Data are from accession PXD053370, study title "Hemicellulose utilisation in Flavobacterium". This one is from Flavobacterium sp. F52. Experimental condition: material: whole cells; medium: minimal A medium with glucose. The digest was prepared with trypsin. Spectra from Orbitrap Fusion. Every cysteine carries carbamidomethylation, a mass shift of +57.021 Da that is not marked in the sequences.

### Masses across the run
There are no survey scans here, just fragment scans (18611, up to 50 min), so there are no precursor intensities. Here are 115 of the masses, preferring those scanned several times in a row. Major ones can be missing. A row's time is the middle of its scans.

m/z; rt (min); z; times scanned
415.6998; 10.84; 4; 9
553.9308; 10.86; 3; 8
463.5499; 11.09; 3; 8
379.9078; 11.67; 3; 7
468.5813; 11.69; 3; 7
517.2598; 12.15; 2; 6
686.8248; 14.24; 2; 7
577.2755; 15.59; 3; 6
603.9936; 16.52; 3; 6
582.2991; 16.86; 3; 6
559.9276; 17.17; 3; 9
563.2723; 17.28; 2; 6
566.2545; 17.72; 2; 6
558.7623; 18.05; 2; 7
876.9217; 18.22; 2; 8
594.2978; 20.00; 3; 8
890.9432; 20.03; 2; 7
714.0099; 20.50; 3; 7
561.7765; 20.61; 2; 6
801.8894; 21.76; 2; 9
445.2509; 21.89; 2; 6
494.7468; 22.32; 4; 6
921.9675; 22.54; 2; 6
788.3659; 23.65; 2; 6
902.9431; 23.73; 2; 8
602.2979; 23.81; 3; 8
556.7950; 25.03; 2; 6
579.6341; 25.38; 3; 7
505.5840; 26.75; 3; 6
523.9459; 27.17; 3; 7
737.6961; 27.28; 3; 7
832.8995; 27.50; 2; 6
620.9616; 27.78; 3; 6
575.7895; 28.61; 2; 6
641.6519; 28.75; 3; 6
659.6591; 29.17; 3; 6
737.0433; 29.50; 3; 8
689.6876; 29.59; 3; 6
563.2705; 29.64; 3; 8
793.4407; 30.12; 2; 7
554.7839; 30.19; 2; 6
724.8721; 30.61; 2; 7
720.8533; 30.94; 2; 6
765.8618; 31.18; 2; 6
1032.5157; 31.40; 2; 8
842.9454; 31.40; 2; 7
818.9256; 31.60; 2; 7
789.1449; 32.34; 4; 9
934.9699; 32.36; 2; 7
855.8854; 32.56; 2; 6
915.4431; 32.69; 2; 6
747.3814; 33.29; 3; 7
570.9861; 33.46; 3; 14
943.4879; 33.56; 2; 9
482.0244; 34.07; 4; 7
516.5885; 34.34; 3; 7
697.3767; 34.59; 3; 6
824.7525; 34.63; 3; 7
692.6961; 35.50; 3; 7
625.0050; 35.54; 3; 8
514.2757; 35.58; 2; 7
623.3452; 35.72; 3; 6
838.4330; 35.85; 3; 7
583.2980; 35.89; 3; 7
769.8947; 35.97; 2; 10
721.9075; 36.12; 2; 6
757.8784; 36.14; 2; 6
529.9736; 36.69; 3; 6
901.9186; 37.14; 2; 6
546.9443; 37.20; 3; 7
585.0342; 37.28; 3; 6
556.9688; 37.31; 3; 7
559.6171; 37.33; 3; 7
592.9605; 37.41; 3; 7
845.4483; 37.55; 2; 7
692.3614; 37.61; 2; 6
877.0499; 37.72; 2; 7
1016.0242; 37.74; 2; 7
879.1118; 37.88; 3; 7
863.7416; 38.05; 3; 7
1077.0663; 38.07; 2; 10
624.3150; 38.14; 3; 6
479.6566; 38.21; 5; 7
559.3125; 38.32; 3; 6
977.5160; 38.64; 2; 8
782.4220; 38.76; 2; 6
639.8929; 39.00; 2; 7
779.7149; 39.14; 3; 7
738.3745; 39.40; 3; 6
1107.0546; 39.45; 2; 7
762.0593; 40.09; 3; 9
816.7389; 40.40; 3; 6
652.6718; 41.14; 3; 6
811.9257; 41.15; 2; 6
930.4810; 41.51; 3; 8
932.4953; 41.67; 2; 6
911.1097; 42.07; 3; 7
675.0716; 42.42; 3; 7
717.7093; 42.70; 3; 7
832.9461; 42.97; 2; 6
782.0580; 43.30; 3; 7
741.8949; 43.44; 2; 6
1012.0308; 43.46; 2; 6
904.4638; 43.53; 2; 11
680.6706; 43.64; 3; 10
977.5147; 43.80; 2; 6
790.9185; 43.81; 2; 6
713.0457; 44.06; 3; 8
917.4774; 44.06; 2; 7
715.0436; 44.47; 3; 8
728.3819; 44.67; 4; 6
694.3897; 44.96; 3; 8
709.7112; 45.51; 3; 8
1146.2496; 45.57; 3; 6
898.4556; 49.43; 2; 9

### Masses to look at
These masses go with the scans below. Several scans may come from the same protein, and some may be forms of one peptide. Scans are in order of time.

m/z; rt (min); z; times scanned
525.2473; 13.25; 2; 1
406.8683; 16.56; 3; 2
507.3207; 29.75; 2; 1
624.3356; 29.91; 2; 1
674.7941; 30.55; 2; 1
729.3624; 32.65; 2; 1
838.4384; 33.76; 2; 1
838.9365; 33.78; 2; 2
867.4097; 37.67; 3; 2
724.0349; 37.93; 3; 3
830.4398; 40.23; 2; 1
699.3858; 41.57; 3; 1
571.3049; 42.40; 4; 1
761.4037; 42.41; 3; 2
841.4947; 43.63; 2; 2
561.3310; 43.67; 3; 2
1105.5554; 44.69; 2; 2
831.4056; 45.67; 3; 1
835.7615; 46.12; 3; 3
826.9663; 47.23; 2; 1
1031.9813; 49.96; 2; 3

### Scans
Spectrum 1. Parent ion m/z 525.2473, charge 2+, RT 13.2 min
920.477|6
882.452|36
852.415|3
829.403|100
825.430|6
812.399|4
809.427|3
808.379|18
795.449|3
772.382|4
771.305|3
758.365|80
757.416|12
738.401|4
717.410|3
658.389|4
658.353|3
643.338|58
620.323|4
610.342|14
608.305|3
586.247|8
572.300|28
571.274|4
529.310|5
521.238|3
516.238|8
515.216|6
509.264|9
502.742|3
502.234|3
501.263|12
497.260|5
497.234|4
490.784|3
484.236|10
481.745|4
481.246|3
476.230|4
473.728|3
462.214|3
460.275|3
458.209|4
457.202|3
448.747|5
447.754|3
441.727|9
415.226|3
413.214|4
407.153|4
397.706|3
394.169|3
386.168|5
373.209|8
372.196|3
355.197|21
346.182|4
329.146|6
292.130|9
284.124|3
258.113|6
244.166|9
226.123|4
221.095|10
Candidate: GYADAAQEPK [near certain]
From: acetyl-CoA C-acetyltransferase (SAMN02927916_2615, A0ABY0LSV9, Flavobacterium anhuiense)
Matched peaks:
ion	m/z
y2 +PK	244.166
y3 +E	373.209
y4 +Q	501.263
y5 +A	572.300
y6 +A	643.338
y7 +D	758.365
y8 +A	829.403
b2 +GY	221.095
b3 +A	292.130
b4 +D	407.153
y3-H2O	355.197
y4-NH3	484.236
prec-H2O²⁺	516.238
int(AQE)	329.146
int(DAAQ)	386.168

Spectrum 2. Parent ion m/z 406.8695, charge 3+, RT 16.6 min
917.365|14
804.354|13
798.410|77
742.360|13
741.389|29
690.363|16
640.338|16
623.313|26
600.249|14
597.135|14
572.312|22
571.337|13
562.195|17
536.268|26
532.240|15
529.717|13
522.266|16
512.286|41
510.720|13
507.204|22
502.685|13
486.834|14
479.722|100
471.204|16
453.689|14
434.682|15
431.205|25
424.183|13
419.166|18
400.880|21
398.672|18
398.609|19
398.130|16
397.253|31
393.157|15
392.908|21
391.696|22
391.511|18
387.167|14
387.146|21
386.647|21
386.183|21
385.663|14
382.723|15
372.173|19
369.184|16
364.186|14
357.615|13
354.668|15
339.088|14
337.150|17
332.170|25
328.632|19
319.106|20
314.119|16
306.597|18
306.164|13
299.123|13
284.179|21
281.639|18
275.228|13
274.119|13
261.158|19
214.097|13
Candidate: FICGTQDIHK [near certain]
From: 2-amino-3-ketobutyrate coenzyme A ligase (kbl, A0ABY0LDL3, Flavobacterium anhuiense)
Matched peaks:
ion	m/z
y3 +IHK	397.253
y4 +D	512.286
y5 +Q	640.338
y6 +T	741.389
y7 +G	798.410
y8²⁺ +C	479.722
y9²⁺ +I	536.268
b2 +FI	261.158
y5-NH3	623.313
y8-NH3²⁺	471.204
int(CGT)	319.106

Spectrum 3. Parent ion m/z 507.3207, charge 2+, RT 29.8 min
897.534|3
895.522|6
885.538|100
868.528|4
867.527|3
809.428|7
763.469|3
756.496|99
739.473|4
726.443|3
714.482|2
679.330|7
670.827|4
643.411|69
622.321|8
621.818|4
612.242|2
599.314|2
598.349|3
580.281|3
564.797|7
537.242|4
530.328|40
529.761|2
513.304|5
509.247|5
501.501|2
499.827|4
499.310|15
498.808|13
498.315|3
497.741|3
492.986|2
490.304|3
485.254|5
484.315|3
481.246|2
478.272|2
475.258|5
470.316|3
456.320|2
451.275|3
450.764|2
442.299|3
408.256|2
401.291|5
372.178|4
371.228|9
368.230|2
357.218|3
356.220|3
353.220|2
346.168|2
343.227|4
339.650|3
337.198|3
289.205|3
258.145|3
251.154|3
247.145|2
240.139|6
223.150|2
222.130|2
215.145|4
Candidate: KEIIELLR [toss-up]; KEIIEILR [toss-up]
I/L variants: identical fragment masses.
From: 2-amino-3-ketobutyrate coenzyme A ligase (kbl, A0ABY0LDL3, Flavobacterium anhuiense)
Matched peaks under the best match:
ion	m/z
y3 +LLR	401.291
y4 +E	530.328
y5 +I	643.411
y6 +I	756.496
y7 +E	885.538
b2 +KE	258.145
b3 +I	371.228
b4 +I	484.315
b6 +EL	726.443
y4-NH3	513.304
y6-NH3	739.473
y7-H2O	867.527
b3-H2O	353.220
a4	456.320
prec-H2O²⁺	498.315
prec-NH3²⁺	498.808
int(EII)	356.220
prec-NH3²⁺+i	499.310

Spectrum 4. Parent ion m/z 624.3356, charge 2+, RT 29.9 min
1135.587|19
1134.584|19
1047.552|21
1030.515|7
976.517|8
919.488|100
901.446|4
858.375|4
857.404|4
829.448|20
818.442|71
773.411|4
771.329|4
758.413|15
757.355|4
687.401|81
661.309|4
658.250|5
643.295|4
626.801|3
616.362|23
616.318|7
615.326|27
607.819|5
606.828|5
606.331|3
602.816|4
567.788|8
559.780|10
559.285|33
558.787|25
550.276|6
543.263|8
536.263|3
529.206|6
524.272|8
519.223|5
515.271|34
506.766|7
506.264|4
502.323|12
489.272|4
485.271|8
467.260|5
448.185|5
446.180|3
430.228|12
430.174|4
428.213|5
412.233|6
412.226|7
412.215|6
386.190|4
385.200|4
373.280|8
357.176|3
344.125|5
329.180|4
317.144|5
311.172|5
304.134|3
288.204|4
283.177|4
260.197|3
Candidate: LSQTMANELLK [near certain]
From: 2-amino-3-ketobutyrate coenzyme A ligase (kbl, A0ABY0LDL3, Flavobacterium anhuiense)
Matched peaks:
ion	m/z
y2 +LK	260.197
y3 +L	373.280
y4 +E	502.323
y5 +N	616.362
y6 +A	687.401
y7 +M	818.442
y8 +T	919.488
y9 +Q	1047.552
y9²⁺	524.272
y10 +S	1134.584
y10²⁺	567.788
b3 +LSQ	329.180
b4 +T	430.228
y9-NH3	1030.515
y9-H2O²⁺	515.271
y10-H2O²⁺	558.787
y10-NH3²⁺	559.285
b3-H2O	311.172
b4-H2O	412.215
b5-H2O	543.263
b8-NH3	858.375
prec-H2O²⁺	615.326
int(TMA)	304.134
int(SQT)	317.144
int(NEL)	357.176
int(ANEL)	428.213
int(SQTM)	448.185
y10+i	1135.587

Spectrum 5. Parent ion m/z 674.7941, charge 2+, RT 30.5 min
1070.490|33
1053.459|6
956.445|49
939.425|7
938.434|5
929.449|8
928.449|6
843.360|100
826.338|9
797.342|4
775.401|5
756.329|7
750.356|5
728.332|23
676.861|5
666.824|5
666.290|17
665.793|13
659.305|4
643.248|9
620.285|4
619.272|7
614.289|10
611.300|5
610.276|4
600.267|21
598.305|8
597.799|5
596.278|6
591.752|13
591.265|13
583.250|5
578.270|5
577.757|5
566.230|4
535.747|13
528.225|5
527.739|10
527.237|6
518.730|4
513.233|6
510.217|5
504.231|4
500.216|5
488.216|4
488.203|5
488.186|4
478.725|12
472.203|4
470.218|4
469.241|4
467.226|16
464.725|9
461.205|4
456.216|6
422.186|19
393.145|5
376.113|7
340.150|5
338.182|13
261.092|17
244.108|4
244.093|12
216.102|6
Candidate: SLHEFNDLNEM [near certain]
From: Uncharacterized protein (BB050_01623, A0A1G5C2L7, Flavobacterium anhuiense)
Matched peaks:
ion	m/z
y3 +NEM	393.145
b3 +SLH	338.182
b4 +E	467.226
b5 +F	614.289
b6 +N	728.332
b7 +D	843.360
b7²⁺	422.186
b8 +L	956.445
b8²⁺	478.725
b9 +N	1070.490
b9²⁺	535.747
b10²⁺ +E	600.267
y2-H2O	261.092
y3-NH3	376.113
y4-H2O	488.216
y9-NH3²⁺	566.230
b5-H2O	596.278
b7-NH3	826.338
b8-H2O	938.434
b8-NH3	939.425
b8-NH3²⁺	470.218
b9-NH3	1053.459
b9-NH3²⁺	527.237
b10-H2O²⁺	591.265
b10-NH3²⁺	591.752
a8	928.449
prec-H2O²⁺	665.793
prec-NH3²⁺	666.290
int(NE)	244.093
int(DLNE)	472.203

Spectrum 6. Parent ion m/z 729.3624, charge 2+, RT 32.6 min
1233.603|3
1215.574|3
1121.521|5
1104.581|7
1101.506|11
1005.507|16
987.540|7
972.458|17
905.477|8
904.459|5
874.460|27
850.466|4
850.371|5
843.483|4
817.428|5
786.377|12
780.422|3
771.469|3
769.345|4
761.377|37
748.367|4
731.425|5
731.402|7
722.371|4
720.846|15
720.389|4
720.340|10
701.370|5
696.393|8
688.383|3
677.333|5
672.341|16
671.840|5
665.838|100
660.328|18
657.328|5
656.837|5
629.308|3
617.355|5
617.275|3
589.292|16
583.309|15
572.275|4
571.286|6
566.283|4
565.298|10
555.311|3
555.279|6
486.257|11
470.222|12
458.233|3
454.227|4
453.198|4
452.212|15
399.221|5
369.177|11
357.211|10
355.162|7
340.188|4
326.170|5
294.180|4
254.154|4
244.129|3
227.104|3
Candidate: DKLEWNTNYFK [very likely]
From: 2-amino-3-ketobutyrate coenzyme A ligase (kbl, A0ABY0LDL3, Flavobacterium anhuiense)
Matched peaks:
ion	m/z
y2 +FK	294.180
y4 +NY	571.286
y7 +WNT	972.458
y8 +E	1101.506
y10²⁺ +KL	671.840
b2 +DK	244.129
b3 +L	357.211
b4 +E	486.257
b5 +W	672.341
b6 +N	786.377
b2-NH3	227.104
b3-NH3	340.188
b6-NH3	769.345
prec-H2O²⁺	720.340
prec-NH3²⁺	720.846

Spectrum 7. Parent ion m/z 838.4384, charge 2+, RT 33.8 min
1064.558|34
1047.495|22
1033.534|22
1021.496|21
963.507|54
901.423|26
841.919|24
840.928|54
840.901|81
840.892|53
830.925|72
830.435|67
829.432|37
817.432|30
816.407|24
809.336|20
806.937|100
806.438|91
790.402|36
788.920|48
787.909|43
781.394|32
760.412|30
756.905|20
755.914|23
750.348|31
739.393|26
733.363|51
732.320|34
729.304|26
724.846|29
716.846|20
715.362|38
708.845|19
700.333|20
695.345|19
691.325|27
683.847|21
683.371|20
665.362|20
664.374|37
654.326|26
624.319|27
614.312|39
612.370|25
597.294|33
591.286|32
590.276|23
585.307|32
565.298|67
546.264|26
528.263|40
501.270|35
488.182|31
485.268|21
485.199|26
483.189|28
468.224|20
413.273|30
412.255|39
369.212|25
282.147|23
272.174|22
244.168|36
Candidate: TPIGSFM(ox)GGLSTVPAPK [very likely]
From: acetyl-CoA C-acetyltransferase (SAMN02927916_2615, A0ABY0LSV9, Flavobacterium anhuiense)
Matched peaks:
ion	m/z
y2 +PK	244.168
y4 +PA	412.255
y6 +TV	612.370
y13²⁺	654.326
y15²⁺ +IG	739.393
y16²⁺ +P	787.909
b4	369.212
b7 +SFM(ox)	750.348
y16-CH4SO²⁺	755.914
b6-H2O	585.307
prec-CH4SO²⁺	806.438
prec-H2O²⁺	829.432
prec-CH4SO²⁺+i	806.937

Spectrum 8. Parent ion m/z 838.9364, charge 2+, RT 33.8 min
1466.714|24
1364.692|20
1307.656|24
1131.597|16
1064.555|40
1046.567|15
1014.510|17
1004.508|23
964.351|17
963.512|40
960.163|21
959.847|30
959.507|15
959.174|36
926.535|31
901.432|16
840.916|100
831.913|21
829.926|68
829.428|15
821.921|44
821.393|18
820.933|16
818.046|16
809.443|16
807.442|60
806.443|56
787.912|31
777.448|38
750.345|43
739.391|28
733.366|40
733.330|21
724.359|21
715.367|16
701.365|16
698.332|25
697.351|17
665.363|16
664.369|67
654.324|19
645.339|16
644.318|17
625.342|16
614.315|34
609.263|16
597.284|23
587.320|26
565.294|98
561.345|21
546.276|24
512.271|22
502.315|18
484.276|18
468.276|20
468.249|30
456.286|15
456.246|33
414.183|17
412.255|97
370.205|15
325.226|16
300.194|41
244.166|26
Candidate: TPIGSFM(ox)GGLSTVPAPK as its M+1 isotope [near certain]
From: acetyl-CoA C-acetyltransferase (SAMN02927916_2615, A0ABY0LSV9, Flavobacterium anhuiense)
Matched peaks:
ion	m/z
y2 +PK	244.166
y4 +PA	412.255
y10	926.535
y13 +SFM(ox)	1307.656
y13²⁺	654.324
y14 +G	1364.692
y15²⁺ +I	739.391
y16²⁺ +P	787.912
b5	456.246
b7 +FM(ox)	750.345
y13-H2O²⁺	645.339
prec-CH4SO²⁺	806.443
prec-H2O²⁺	829.428
prec-NH3²⁺	829.926

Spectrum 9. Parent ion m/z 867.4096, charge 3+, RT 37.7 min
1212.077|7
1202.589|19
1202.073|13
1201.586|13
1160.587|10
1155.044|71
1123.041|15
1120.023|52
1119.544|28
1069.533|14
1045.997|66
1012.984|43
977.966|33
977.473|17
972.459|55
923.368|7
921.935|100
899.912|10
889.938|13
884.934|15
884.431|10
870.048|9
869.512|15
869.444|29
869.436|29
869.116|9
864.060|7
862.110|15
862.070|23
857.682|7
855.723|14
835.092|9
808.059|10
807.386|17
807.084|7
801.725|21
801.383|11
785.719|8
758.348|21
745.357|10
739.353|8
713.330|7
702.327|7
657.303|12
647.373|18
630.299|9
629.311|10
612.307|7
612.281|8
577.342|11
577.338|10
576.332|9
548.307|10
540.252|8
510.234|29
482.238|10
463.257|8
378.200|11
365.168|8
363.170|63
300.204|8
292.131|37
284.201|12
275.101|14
Candidate: unknown

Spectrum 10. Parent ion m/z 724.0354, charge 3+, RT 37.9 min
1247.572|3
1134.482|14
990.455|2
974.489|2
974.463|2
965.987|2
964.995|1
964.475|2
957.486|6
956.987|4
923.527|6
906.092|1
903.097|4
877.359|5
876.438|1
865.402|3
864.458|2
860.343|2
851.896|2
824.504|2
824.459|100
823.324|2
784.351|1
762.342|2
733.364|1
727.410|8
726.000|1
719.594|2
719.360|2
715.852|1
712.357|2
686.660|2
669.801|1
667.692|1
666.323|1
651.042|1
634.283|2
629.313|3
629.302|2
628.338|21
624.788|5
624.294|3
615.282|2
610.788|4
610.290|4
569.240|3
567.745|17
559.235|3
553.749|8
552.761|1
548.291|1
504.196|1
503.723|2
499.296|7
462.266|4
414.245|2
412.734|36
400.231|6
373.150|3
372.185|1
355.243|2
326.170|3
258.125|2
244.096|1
Candidate: AWEAGKFDNEVVPVEVPQR [very likely]
From: a variant or close relative of acetyl-CoA C-acetyltransferase (SAMN02927916_2615, A0ABY0LSV9, Flavobacterium anhuiense)
Matched peaks:
ion	m/z
y3 +PQR	400.231
y4 +V	499.296
y5 +E	628.338
y6 +V	727.410
y7 +P	824.459
y7²⁺	412.734
y8 +V	923.527
y8²⁺	462.266
y17²⁺	956.987
b2 +AW	258.125
b11	1247.572
b11²⁺	624.294
b11-H2O²⁺	615.282
int(PVE)	326.170
y17²⁺+i	957.486

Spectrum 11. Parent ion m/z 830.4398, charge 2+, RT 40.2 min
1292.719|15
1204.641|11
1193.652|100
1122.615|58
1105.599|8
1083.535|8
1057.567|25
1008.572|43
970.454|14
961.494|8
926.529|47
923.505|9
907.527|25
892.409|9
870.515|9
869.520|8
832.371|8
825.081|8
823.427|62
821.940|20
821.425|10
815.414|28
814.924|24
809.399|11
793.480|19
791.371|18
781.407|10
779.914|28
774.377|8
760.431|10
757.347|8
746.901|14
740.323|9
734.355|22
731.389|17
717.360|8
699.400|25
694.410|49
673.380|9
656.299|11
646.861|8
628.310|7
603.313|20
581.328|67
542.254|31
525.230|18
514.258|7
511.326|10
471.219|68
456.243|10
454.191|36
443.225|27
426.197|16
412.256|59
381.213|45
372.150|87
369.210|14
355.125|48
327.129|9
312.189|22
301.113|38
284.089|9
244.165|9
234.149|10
Relative to scan 7, this peptide measures about 16.00 Da lighter. Recurring here: scan 7's b4, y2 and y4. Moved by the same mass, divided by the ion's charge: scan 7's b7 to 734.355, y15²⁺ to 731.389, y16²⁺ to 779.914.
Candidate: TPIGSFMGGLSTVPAPK [near certain]
From: acetyl-CoA C-acetyltransferase (SAMN02927916_2615, A0ABY0LSV9, Flavobacterium anhuiense)
Matched peaks:
ion	m/z
y2 +PK	244.165
y4 +PA	412.256
y5 +V	511.326
y7 +ST	699.400
y9 +GL	869.520
y10 +G	926.529
y11 +M	1057.567
y12 +F	1204.641
y15²⁺ +IGS	731.389
y16²⁺ +P	779.914
b3 +TPI	312.189
b4 +G	369.210
b5 +S	456.243
b6 +F	603.313
b7 +M	734.355
b8 +G	791.371
b10 +GL	961.494
prec-H2O²⁺	821.425
prec-NH3²⁺	821.940

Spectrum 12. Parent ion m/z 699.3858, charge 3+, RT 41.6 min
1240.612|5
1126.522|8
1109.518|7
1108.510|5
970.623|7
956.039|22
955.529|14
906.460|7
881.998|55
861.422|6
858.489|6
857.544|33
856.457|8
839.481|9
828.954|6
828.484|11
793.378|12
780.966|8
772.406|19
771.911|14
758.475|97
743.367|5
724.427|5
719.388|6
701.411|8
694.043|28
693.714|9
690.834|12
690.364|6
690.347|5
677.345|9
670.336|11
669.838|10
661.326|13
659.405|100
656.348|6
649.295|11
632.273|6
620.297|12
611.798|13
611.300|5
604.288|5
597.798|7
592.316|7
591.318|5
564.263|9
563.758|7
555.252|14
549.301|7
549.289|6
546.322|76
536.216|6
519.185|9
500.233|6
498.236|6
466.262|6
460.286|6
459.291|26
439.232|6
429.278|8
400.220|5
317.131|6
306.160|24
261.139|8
Candidate: WFSDLKDFSLVVISPSKK [near certain]
From: Nickel uptake substrate-specific transmembrane region (BB050_00357, A0AAC9GGQ5, Flavobacterium anhuiense)
Matched peaks:
ion	m/z
y4	459.291
y5 +S	546.322
y6 +I	659.405
y7 +V	758.475
y8 +V	857.544
y8²⁺	429.278
y9 +L	970.623
y13²⁺	724.427
y14²⁺ +L	780.966
y16²⁺ +SD	881.998
y17²⁺ +F	955.529
b4	536.216
b5 +L	649.295
b9	1126.522
b9²⁺	563.758
b10²⁺ +L	620.297
b11²⁺ +V	669.838
b9-H2O	1108.510
b9-NH3²⁺	555.252
b10-H2O²⁺	611.300
b10-NH3²⁺	611.798
b11-NH3²⁺	661.326
a2	306.160
prec-NH3³⁺	693.714
int(SPSK)	400.220
b9²⁺+i	564.263
b11²⁺+i	670.336
b9-H2O+i	1109.518

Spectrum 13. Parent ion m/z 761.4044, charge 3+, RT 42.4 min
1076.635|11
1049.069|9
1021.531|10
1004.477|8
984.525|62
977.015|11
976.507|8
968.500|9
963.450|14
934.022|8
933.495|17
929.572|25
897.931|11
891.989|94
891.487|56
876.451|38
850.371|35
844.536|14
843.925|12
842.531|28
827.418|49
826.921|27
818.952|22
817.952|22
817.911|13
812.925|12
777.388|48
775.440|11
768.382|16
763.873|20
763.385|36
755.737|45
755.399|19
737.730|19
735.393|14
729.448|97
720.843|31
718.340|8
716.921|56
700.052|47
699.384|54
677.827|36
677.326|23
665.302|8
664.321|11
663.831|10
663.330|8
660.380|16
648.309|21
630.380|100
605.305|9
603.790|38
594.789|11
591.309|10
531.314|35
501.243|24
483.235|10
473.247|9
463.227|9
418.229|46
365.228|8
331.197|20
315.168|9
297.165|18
Candidate: ADKWFSDLKDFSLVVISPSK [near certain]
From: Nickel uptake substrate-specific transmembrane region (BB050_00357, A0AAC9GGQ5, Flavobacterium anhuiense)
Matched peaks:
ion	m/z
y3 +PSK	331.197
y4 +S	418.229
y5 +I	531.314
y6 +V	630.380
y7 +V	729.448
y7²⁺	365.228
y8 +L	842.531
y9 +S	929.572
y10 +F	1076.635
y12²⁺ +KD	660.380
y13²⁺ +L	716.921
y15²⁺ +SD	817.952
y16²⁺ +F	891.487
y17²⁺ +W	984.525
y18³⁺ +K	699.384
y19³⁺ +D	737.730
b3 +ADK	315.168
b4 +W	501.243
b5 +F	648.309
b7 +SD	850.371
b8 +L	963.450
b10²⁺ +KD	603.790
b11²⁺ +F	677.326
b12²⁺ +S	720.843
b13²⁺ +L	777.388
b14²⁺ +V	826.921
b15²⁺ +V	876.451
b17²⁺ +IS	976.507
b4-H2O	483.235
b10-H2O²⁺	594.789
b13-H2O²⁺	768.382
b14-H2O²⁺	817.911
a4	473.247
prec-H2O³⁺	755.399
prec-NH3³⁺	755.737
b11²⁺+i	677.827
b14²⁺+i	827.418
y16²⁺+i	891.989
b17²⁺+i	977.015

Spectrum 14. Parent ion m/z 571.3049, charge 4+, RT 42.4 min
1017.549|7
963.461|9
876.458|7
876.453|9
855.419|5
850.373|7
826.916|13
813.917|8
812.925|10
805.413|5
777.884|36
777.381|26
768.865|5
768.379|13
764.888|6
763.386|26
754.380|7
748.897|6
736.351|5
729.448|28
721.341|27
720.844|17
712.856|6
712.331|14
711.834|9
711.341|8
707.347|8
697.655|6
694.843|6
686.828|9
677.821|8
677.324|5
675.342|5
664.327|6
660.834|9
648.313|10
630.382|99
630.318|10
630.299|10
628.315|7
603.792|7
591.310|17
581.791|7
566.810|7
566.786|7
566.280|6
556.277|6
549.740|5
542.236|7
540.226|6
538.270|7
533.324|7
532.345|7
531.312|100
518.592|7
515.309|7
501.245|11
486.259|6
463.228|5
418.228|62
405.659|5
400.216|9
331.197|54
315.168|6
The same neutral mass as scan 13, in a different charge state and at about the same time. Shared peaks include scan 13's b13²⁺, b14²⁺, b15²⁺, y3, y4, y5, y6 and y7.
Candidate: ADKWFSDLKDFSLVVISPSK [near certain]
From: Nickel uptake substrate-specific transmembrane region (BB050_00357, A0AAC9GGQ5, Flavobacterium anhuiense)
Matched peaks:
ion	m/z
y3 +PSK	331.197
y4 +S	418.228
y5 +I	531.312
y6 +V	630.382
y7 +V	729.448
b3 +ADK	315.168
b4 +W	501.245
b5 +F	648.313
b7 +SD	850.373
b8 +L	963.461
b10²⁺ +KD	603.792
b11²⁺ +F	677.324
b12²⁺ +S	720.844
b13²⁺ +L	777.381
b13³⁺	518.592
b14²⁺ +V	826.916
b15²⁺ +V	876.453
y4-H2O	400.216
b5-H2O	630.299
b12-H2O²⁺	711.834
b12-NH3²⁺	712.331
b13-H2O²⁺	768.379
b13-NH3²⁺	768.865
prec-H2O⁴⁺	566.810
b11²⁺+i	677.821
b12²⁺+i	721.341
b13²⁺+i	777.884

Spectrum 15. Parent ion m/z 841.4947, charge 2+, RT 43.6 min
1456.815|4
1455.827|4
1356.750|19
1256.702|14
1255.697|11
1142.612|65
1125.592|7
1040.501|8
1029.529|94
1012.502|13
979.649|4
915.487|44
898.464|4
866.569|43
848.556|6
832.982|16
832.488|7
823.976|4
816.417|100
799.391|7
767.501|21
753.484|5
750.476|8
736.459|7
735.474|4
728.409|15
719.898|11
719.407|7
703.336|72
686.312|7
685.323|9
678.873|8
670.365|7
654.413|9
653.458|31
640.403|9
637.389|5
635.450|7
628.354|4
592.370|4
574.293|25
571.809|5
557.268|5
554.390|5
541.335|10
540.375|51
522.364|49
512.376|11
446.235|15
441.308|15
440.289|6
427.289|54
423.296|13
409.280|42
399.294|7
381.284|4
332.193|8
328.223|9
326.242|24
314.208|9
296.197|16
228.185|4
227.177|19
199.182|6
Candidate: IIVTLLNVLEQNNAK [near certain]
From: acetyl-CoA C-acetyltransferase (SAMN02927916_2615, A0ABY0LSV9, Flavobacterium anhuiense)
Matched peaks:
ion	m/z
y3 +NAK	332.193
y4 +N	446.235
y5 +Q	574.293
y6 +E	703.336
y7 +L	816.417
y8 +V	915.487
y9 +N	1029.529
y10 +L	1142.612
y10²⁺	571.809
y11 +L	1255.697
y11²⁺	628.354
y12 +T	1356.750
y12²⁺	678.873
y13 +V	1455.827
y13²⁺	728.409
b2 +II	227.177
b3 +V	326.242
b4 +T	427.289
b5 +L	540.375
b6 +L	653.458
b7 +N	767.501
b8 +V	866.569
b9 +L	979.649
y5-NH3	557.268
y6-H2O	685.323
y6-NH3	686.312
y7-NH3	799.391
y8-NH3	898.464
y9-NH3	1012.502
y10-NH3	1125.592
y12-NH3²⁺	670.365
y13-H2O²⁺	719.407
y13-NH3²⁺	719.898
b4-H2O	409.280
b5-H2O	522.364
b6-H2O	635.450
b7-NH3	750.476
b8-H2O	848.556
a2	199.182
a4	399.294
a5	512.376
prec-H2O²⁺	832.488
prec-NH3²⁺	832.982
int(IVT-H2O)	296.197
int(IVT)	314.208
int(TLL)	328.223
int(LLNV)	440.289
y11+i	1256.702

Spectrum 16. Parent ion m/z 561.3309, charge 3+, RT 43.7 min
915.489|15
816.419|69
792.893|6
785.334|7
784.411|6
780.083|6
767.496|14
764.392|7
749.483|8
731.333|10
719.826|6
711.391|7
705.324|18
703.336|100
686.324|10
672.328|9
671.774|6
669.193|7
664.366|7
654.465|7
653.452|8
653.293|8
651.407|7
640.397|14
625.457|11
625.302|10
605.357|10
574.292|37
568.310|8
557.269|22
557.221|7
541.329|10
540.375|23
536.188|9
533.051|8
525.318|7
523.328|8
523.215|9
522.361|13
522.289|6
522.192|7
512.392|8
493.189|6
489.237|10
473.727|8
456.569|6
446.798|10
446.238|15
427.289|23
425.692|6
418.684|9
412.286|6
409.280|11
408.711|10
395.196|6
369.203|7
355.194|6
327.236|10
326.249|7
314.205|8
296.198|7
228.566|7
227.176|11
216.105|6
The same neutral mass as scan 15, in a different charge state and at about the same time. Shared peaks include that scan's b5, b6, b7, y4, y5, y6, y7 and y8.
Candidate: IIVTLLNVLEQNNAK [near certain]
From: acetyl-CoA C-acetyltransferase (SAMN02927916_2615, A0ABY0LSV9, Flavobacterium anhuiense)
Matched peaks:
ion	m/z
y4	446.238
y5 +Q	574.292
y6 +E	703.336
y7 +L	816.419
y7²⁺	408.711
y8 +V	915.489
b2 +II	227.176
b3 +V	326.249
b4 +T	427.289
b5 +L	540.375
b6 +L	653.452
b7 +N	767.496
y5-NH3	557.269
y6-NH3	686.324
b4-H2O	409.280
b5-H2O	522.361
b7-H2O	749.483
int(IVT-H2O)	296.198
int(IVT)	314.205

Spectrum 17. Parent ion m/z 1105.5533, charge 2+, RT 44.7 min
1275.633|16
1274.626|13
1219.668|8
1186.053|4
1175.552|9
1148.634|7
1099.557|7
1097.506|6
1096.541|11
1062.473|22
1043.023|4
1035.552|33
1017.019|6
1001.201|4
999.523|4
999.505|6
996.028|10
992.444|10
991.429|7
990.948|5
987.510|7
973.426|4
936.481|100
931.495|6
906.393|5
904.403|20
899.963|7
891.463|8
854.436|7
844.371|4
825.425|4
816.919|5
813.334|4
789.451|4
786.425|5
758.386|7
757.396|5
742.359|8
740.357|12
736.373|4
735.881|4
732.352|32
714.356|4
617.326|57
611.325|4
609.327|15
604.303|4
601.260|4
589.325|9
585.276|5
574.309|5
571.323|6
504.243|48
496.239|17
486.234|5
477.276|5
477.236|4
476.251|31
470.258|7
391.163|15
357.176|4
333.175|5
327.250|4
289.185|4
Candidate: AGFDIIDGDSAIVPVMLYDAK [near certain]
From: 2-amino-3-ketobutyrate coenzyme A ligase (kbl, A0ABY0LDL3, Flavobacterium anhuiense)
Matched peaks:
ion	m/z
y3 +DAK	333.175
y4 +Y	496.239
y5 +L	609.327
y6 +M	740.357
y8 +PV	936.481
y9 +V	1035.552
y10 +I	1148.634
y11 +A	1219.668
b4	391.163
b5 +I	504.243
b6 +I	617.326
b7 +D	732.352
b9 +GD	904.403
b10 +S	991.429
b11 +A	1062.473
b12 +I	1175.552
b13 +V	1274.626
b5-H2O	486.234
b10-H2O	973.426
a5	476.251
prec-H2O²⁺	1096.541
b13+i	1275.633

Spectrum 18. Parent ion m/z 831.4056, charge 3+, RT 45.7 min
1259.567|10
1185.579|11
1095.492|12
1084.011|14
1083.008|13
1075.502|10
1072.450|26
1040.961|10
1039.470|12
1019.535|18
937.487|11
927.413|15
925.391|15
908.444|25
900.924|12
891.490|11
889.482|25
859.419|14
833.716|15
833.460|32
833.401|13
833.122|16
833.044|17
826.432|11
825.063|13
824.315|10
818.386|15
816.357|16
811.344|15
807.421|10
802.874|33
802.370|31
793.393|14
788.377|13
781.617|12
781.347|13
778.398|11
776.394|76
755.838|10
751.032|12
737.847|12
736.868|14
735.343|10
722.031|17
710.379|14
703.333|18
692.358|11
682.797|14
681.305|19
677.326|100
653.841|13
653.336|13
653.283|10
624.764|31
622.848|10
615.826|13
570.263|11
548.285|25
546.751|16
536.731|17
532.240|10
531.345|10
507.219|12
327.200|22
Candidate: unassigned

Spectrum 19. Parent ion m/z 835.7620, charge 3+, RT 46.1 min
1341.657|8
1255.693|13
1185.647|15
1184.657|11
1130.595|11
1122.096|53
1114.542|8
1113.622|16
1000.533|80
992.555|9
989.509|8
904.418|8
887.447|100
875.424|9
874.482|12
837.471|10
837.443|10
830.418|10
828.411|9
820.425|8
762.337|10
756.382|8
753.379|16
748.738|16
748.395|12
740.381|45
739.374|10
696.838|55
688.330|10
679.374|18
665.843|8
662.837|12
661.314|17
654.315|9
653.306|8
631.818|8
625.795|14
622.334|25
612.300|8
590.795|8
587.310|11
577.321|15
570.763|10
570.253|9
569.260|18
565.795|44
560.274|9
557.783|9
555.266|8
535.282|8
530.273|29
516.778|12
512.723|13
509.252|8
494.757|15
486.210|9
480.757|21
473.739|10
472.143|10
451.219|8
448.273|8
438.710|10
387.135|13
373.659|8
Candidate: MMPYSDKGNLIAAILFYESTLK [near certain]
From: Uncharacterized protein (BB050_01623, A0A1G5C2L7, Flavobacterium anhuiense)
Matched peaks:
ion	m/z
y4	448.273
y5 +E	577.321
y6 +Y	740.381
y7 +F	887.447
y8 +L	1000.533
y9 +I	1113.622
y10 +A	1184.657
y11 +A	1255.693
y20²⁺	1122.096
b9²⁺	512.723
b10²⁺ +L	569.260
b11²⁺ +I	625.795
b12²⁺ +A	661.314
b13²⁺ +A	696.838
b14²⁺ +I	753.379
b13-NH3²⁺	688.330
b20-H2O²⁺	1114.542

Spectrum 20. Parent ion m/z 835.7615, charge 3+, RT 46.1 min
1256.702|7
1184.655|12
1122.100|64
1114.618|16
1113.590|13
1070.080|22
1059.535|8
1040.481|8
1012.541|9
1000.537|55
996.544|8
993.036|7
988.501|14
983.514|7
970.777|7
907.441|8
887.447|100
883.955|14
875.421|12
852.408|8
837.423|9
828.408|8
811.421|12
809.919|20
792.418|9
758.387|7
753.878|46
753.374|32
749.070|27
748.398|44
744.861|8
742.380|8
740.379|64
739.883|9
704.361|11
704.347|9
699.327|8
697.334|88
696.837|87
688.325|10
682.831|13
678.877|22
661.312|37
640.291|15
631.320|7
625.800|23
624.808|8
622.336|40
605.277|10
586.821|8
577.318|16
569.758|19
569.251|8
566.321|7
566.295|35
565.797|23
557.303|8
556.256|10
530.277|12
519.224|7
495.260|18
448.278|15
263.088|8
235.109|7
Same precursor as scan 19 and at about the same time. Shared peaks include that scan's b14²⁺, y4, y5, y6, y7, y8, y10 and y20²⁺.
Candidate: MMPYSDKGNLIAAILFYESTLK [very likely]
From: Uncharacterized protein (BB050_01623, A0A1G5C2L7, Flavobacterium anhuiense)
Matched peaks:
ion	m/z
y4	448.278
y5 +E	577.318
y6 +Y	740.379
y7 +F	887.447
y8 +L	1000.537
y9²⁺ +I	557.303
y10 +A	1184.655
y20²⁺	1122.100
y20³⁺	748.398
b2 +MM	263.088
b10²⁺	569.251
b11²⁺ +I	625.800
b12²⁺ +A	661.312
b13²⁺ +A	696.837
b14²⁺ +I	753.374
b15²⁺ +L	809.919
y8-NH3	983.514
y20-NH3²⁺	1113.590
b13-NH3²⁺	688.325
b14-NH3²⁺	744.861
b13²⁺+i	697.334
b14²⁺+i	753.878

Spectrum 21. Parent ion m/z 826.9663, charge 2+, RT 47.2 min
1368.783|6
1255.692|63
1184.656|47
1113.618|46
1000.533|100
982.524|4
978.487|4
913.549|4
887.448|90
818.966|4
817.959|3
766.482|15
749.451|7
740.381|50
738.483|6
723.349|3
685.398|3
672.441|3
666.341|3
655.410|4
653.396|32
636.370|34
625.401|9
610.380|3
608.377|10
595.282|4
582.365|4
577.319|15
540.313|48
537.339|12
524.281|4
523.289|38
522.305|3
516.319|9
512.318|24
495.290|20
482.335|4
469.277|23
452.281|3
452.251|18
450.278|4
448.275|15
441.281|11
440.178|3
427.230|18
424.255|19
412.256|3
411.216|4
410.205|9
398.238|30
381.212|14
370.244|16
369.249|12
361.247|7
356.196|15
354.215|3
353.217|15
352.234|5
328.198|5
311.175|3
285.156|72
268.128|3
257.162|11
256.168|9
Against scan 20, this peptide measures about 852.34 Da lighter. Shared peaks include scan 20's y4, y5, y6, y7, y8 and y10.
Candidate: GNLIAAILFYESTLK [near certain]
From: Uncharacterized protein (BB050_01623, A0A1G5C2L7, Flavobacterium anhuiense)
Matched peaks:
ion	m/z
y3 +TLK	361.247
y4 +S	448.275
y5 +E	577.319
y6 +Y	740.381
y7 +F	887.448
y8 +L	1000.533
y9 +I	1113.618
y10 +A	1184.656
y11 +A	1255.692
y12 +I	1368.783
b3 +GNL	285.156
b4 +I	398.238
b5 +A	469.277
b6 +A	540.313
b7 +I	653.396
b8 +L	766.482
b9 +F	913.549
y6-NH3	723.349
y8-H2O	982.524
b3-NH3	268.128
b4-NH3	381.212
b5-NH3	452.251
b6-H2O	522.305
b6-NH3	523.289
b7-NH3	636.370
b8-NH3	749.451
a3	257.162
a4	370.244
a5	441.281
a6	512.318
a7	625.401
a8	738.483
prec-H2O²⁺	817.959
int(LIAA)	369.249
int(NLIA)	412.256
int(FYE)	440.178

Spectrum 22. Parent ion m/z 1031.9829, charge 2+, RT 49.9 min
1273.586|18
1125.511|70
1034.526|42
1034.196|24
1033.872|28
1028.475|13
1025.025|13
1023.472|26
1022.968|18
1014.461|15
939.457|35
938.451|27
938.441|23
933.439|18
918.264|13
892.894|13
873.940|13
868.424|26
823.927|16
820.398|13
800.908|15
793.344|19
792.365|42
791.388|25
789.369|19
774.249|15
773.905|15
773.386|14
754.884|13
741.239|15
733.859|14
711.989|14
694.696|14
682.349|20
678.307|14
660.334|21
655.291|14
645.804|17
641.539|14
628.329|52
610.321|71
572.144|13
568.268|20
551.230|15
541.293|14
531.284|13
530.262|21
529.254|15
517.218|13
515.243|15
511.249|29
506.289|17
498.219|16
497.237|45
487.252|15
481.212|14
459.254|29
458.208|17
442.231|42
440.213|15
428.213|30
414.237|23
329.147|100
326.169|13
Candidate: AQEISVYFGEFSDNDITK [very likely]
From: Nickel uptake substrate-specific transmembrane region (BB050_00357, A0AAC9GGQ5, Flavobacterium anhuiense)
Matched peaks:
ion	m/z
y7	792.365
y8 +F	939.457
y10 +GE	1125.511
b3 +AQE	329.147
b4 +I	442.231
b5 +S	529.254
b6 +V	628.329
b7 +Y	791.388
b8 +F	938.451
b5-H2O	511.249
b6-H2O	610.321
b7-H2O	773.386
prec-H2O²⁺	1022.968
prec-NH3²⁺	1023.472
int(SVYF)	497.237

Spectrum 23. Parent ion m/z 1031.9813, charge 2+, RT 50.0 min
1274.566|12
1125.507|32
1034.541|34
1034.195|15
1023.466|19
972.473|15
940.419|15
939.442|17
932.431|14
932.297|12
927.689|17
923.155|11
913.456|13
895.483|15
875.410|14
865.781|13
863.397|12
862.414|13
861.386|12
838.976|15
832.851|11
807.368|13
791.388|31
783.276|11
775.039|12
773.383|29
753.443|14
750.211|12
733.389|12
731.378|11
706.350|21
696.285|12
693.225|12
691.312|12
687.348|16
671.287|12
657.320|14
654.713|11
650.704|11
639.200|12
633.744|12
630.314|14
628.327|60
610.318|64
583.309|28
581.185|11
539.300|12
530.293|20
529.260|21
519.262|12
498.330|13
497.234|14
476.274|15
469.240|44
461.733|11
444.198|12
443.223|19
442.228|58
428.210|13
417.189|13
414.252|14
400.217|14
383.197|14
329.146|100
The same precursor as scan 22 and at about the same time. Shared peaks include scan 22's b3, b4, b5, b6, b7, y8 and y10.
Candidate: AQEISVYFGEFSDNDITK [near certain]
From: Nickel uptake substrate-specific transmembrane region (BB050_00357, A0AAC9GGQ5, Flavobacterium anhuiense)
Matched peaks:
ion	m/z
y4	476.274
y8	939.442
y10 +GE	1125.507
y16²⁺	932.431
b3 +AQE	329.146
b4 +I	442.228
b5 +S	529.260
b6 +V	628.327
b7 +Y	791.388
b6-H2O	610.318
b7-H2O	773.383
prec-NH3²⁺	1023.466
int(SVYF)	497.234

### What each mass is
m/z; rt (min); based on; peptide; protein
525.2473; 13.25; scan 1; GYADAAQEPK; acetyl-CoA C-acetyltransferase (A0ABY0LSV9)
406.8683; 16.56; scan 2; FICGTQDIHK; kbl
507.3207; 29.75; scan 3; KEIIELLR (I or L uncertain); kbl
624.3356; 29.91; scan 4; LSQTMANELLK; kbl
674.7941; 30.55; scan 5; SLHEFNDLNEM; Uncharacterized protein (A0A1G5C2L7)
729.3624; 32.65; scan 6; DKLEWNTNYFK; kbl
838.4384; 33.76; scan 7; TPIGSFM(ox)GGLSTVPAPK; acetyl-CoA C-acetyltransferase (A0ABY0LSV9)
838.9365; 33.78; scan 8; TPIGSFM(ox)GGLSTVPAPK as its M+1 isotope; acetyl-CoA C-acetyltransferase (A0ABY0LSV9)
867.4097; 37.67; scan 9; not assigned; -
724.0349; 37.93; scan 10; AWEAGKFDNEVVPVEVPQR; a variant or close relative of acetyl-CoA C-acetyltransferase (A0ABY0LSV9)
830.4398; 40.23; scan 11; TPIGSFMGGLSTVPAPK; acetyl-CoA C-acetyltransferase (A0ABY0LSV9)
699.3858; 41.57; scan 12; WFSDLKDFSLVVISPSKK; Nickel uptake substrate-specific transmembrane region (A0AAC9GGQ5)
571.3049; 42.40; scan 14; ADKWFSDLKDFSLVVISPSK; Nickel uptake substrate-specific transmembrane region (A0AAC9GGQ5)
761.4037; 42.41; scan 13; ADKWFSDLKDFSLVVISPSK; Nickel uptake substrate-specific transmembrane region (A0AAC9GGQ5)
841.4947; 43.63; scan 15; IIVTLLNVLEQNNAK; acetyl-CoA C-acetyltransferase (A0ABY0LSV9)
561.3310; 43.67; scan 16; IIVTLLNVLEQNNAK; acetyl-CoA C-acetyltransferase (A0ABY0LSV9)
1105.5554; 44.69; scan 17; AGFDIIDGDSAIVPVMLYDAK; kbl
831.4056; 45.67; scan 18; not assigned; -
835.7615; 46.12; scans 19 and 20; MMPYSDKGNLIAAILFYESTLK; Uncharacterized protein (A0A1G5C2L7)
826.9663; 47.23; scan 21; GNLIAAILFYESTLK; Uncharacterized protein (A0A1G5C2L7)
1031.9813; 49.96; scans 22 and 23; AQEISVYFGEFSDNDITK; Nickel uptake substrate-specific transmembrane region (A0AAC9GGQ5)

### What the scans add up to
- Scans 1, 7, 8, 10, 11, 15 and 16: 4 peptides of acetyl-CoA C-acetyltransferase (SAMN02927916_2615, A0ABY0LSV9, Flavobacterium anhuiense) or of its close relatives.
- Scans 2, 3, 4, 6 and 17: 5 peptides of 2-amino-3-ketobutyrate coenzyme A ligase (kbl, A0ABY0LDL3, Flavobacterium anhuiense). These scans cover residues 81-90, 258-265, 300-310 and 316-347 of its 397 residues.
- Scans 5, 19, 20 and 21: 3 peptides of Uncharacterized protein (BB050_01623, A0A1G5C2L7, Flavobacterium anhuiense). These scans cover residues 118-150 of its 150 residues.
- Scans 12, 13, 14, 22 and 23: 3 peptides of Nickel uptake substrate-specific transmembrane region (BB050_00357, A0AAC9GGQ5, Flavobacterium anhuiense). These scans cover residues 40-78 of its 241 residues.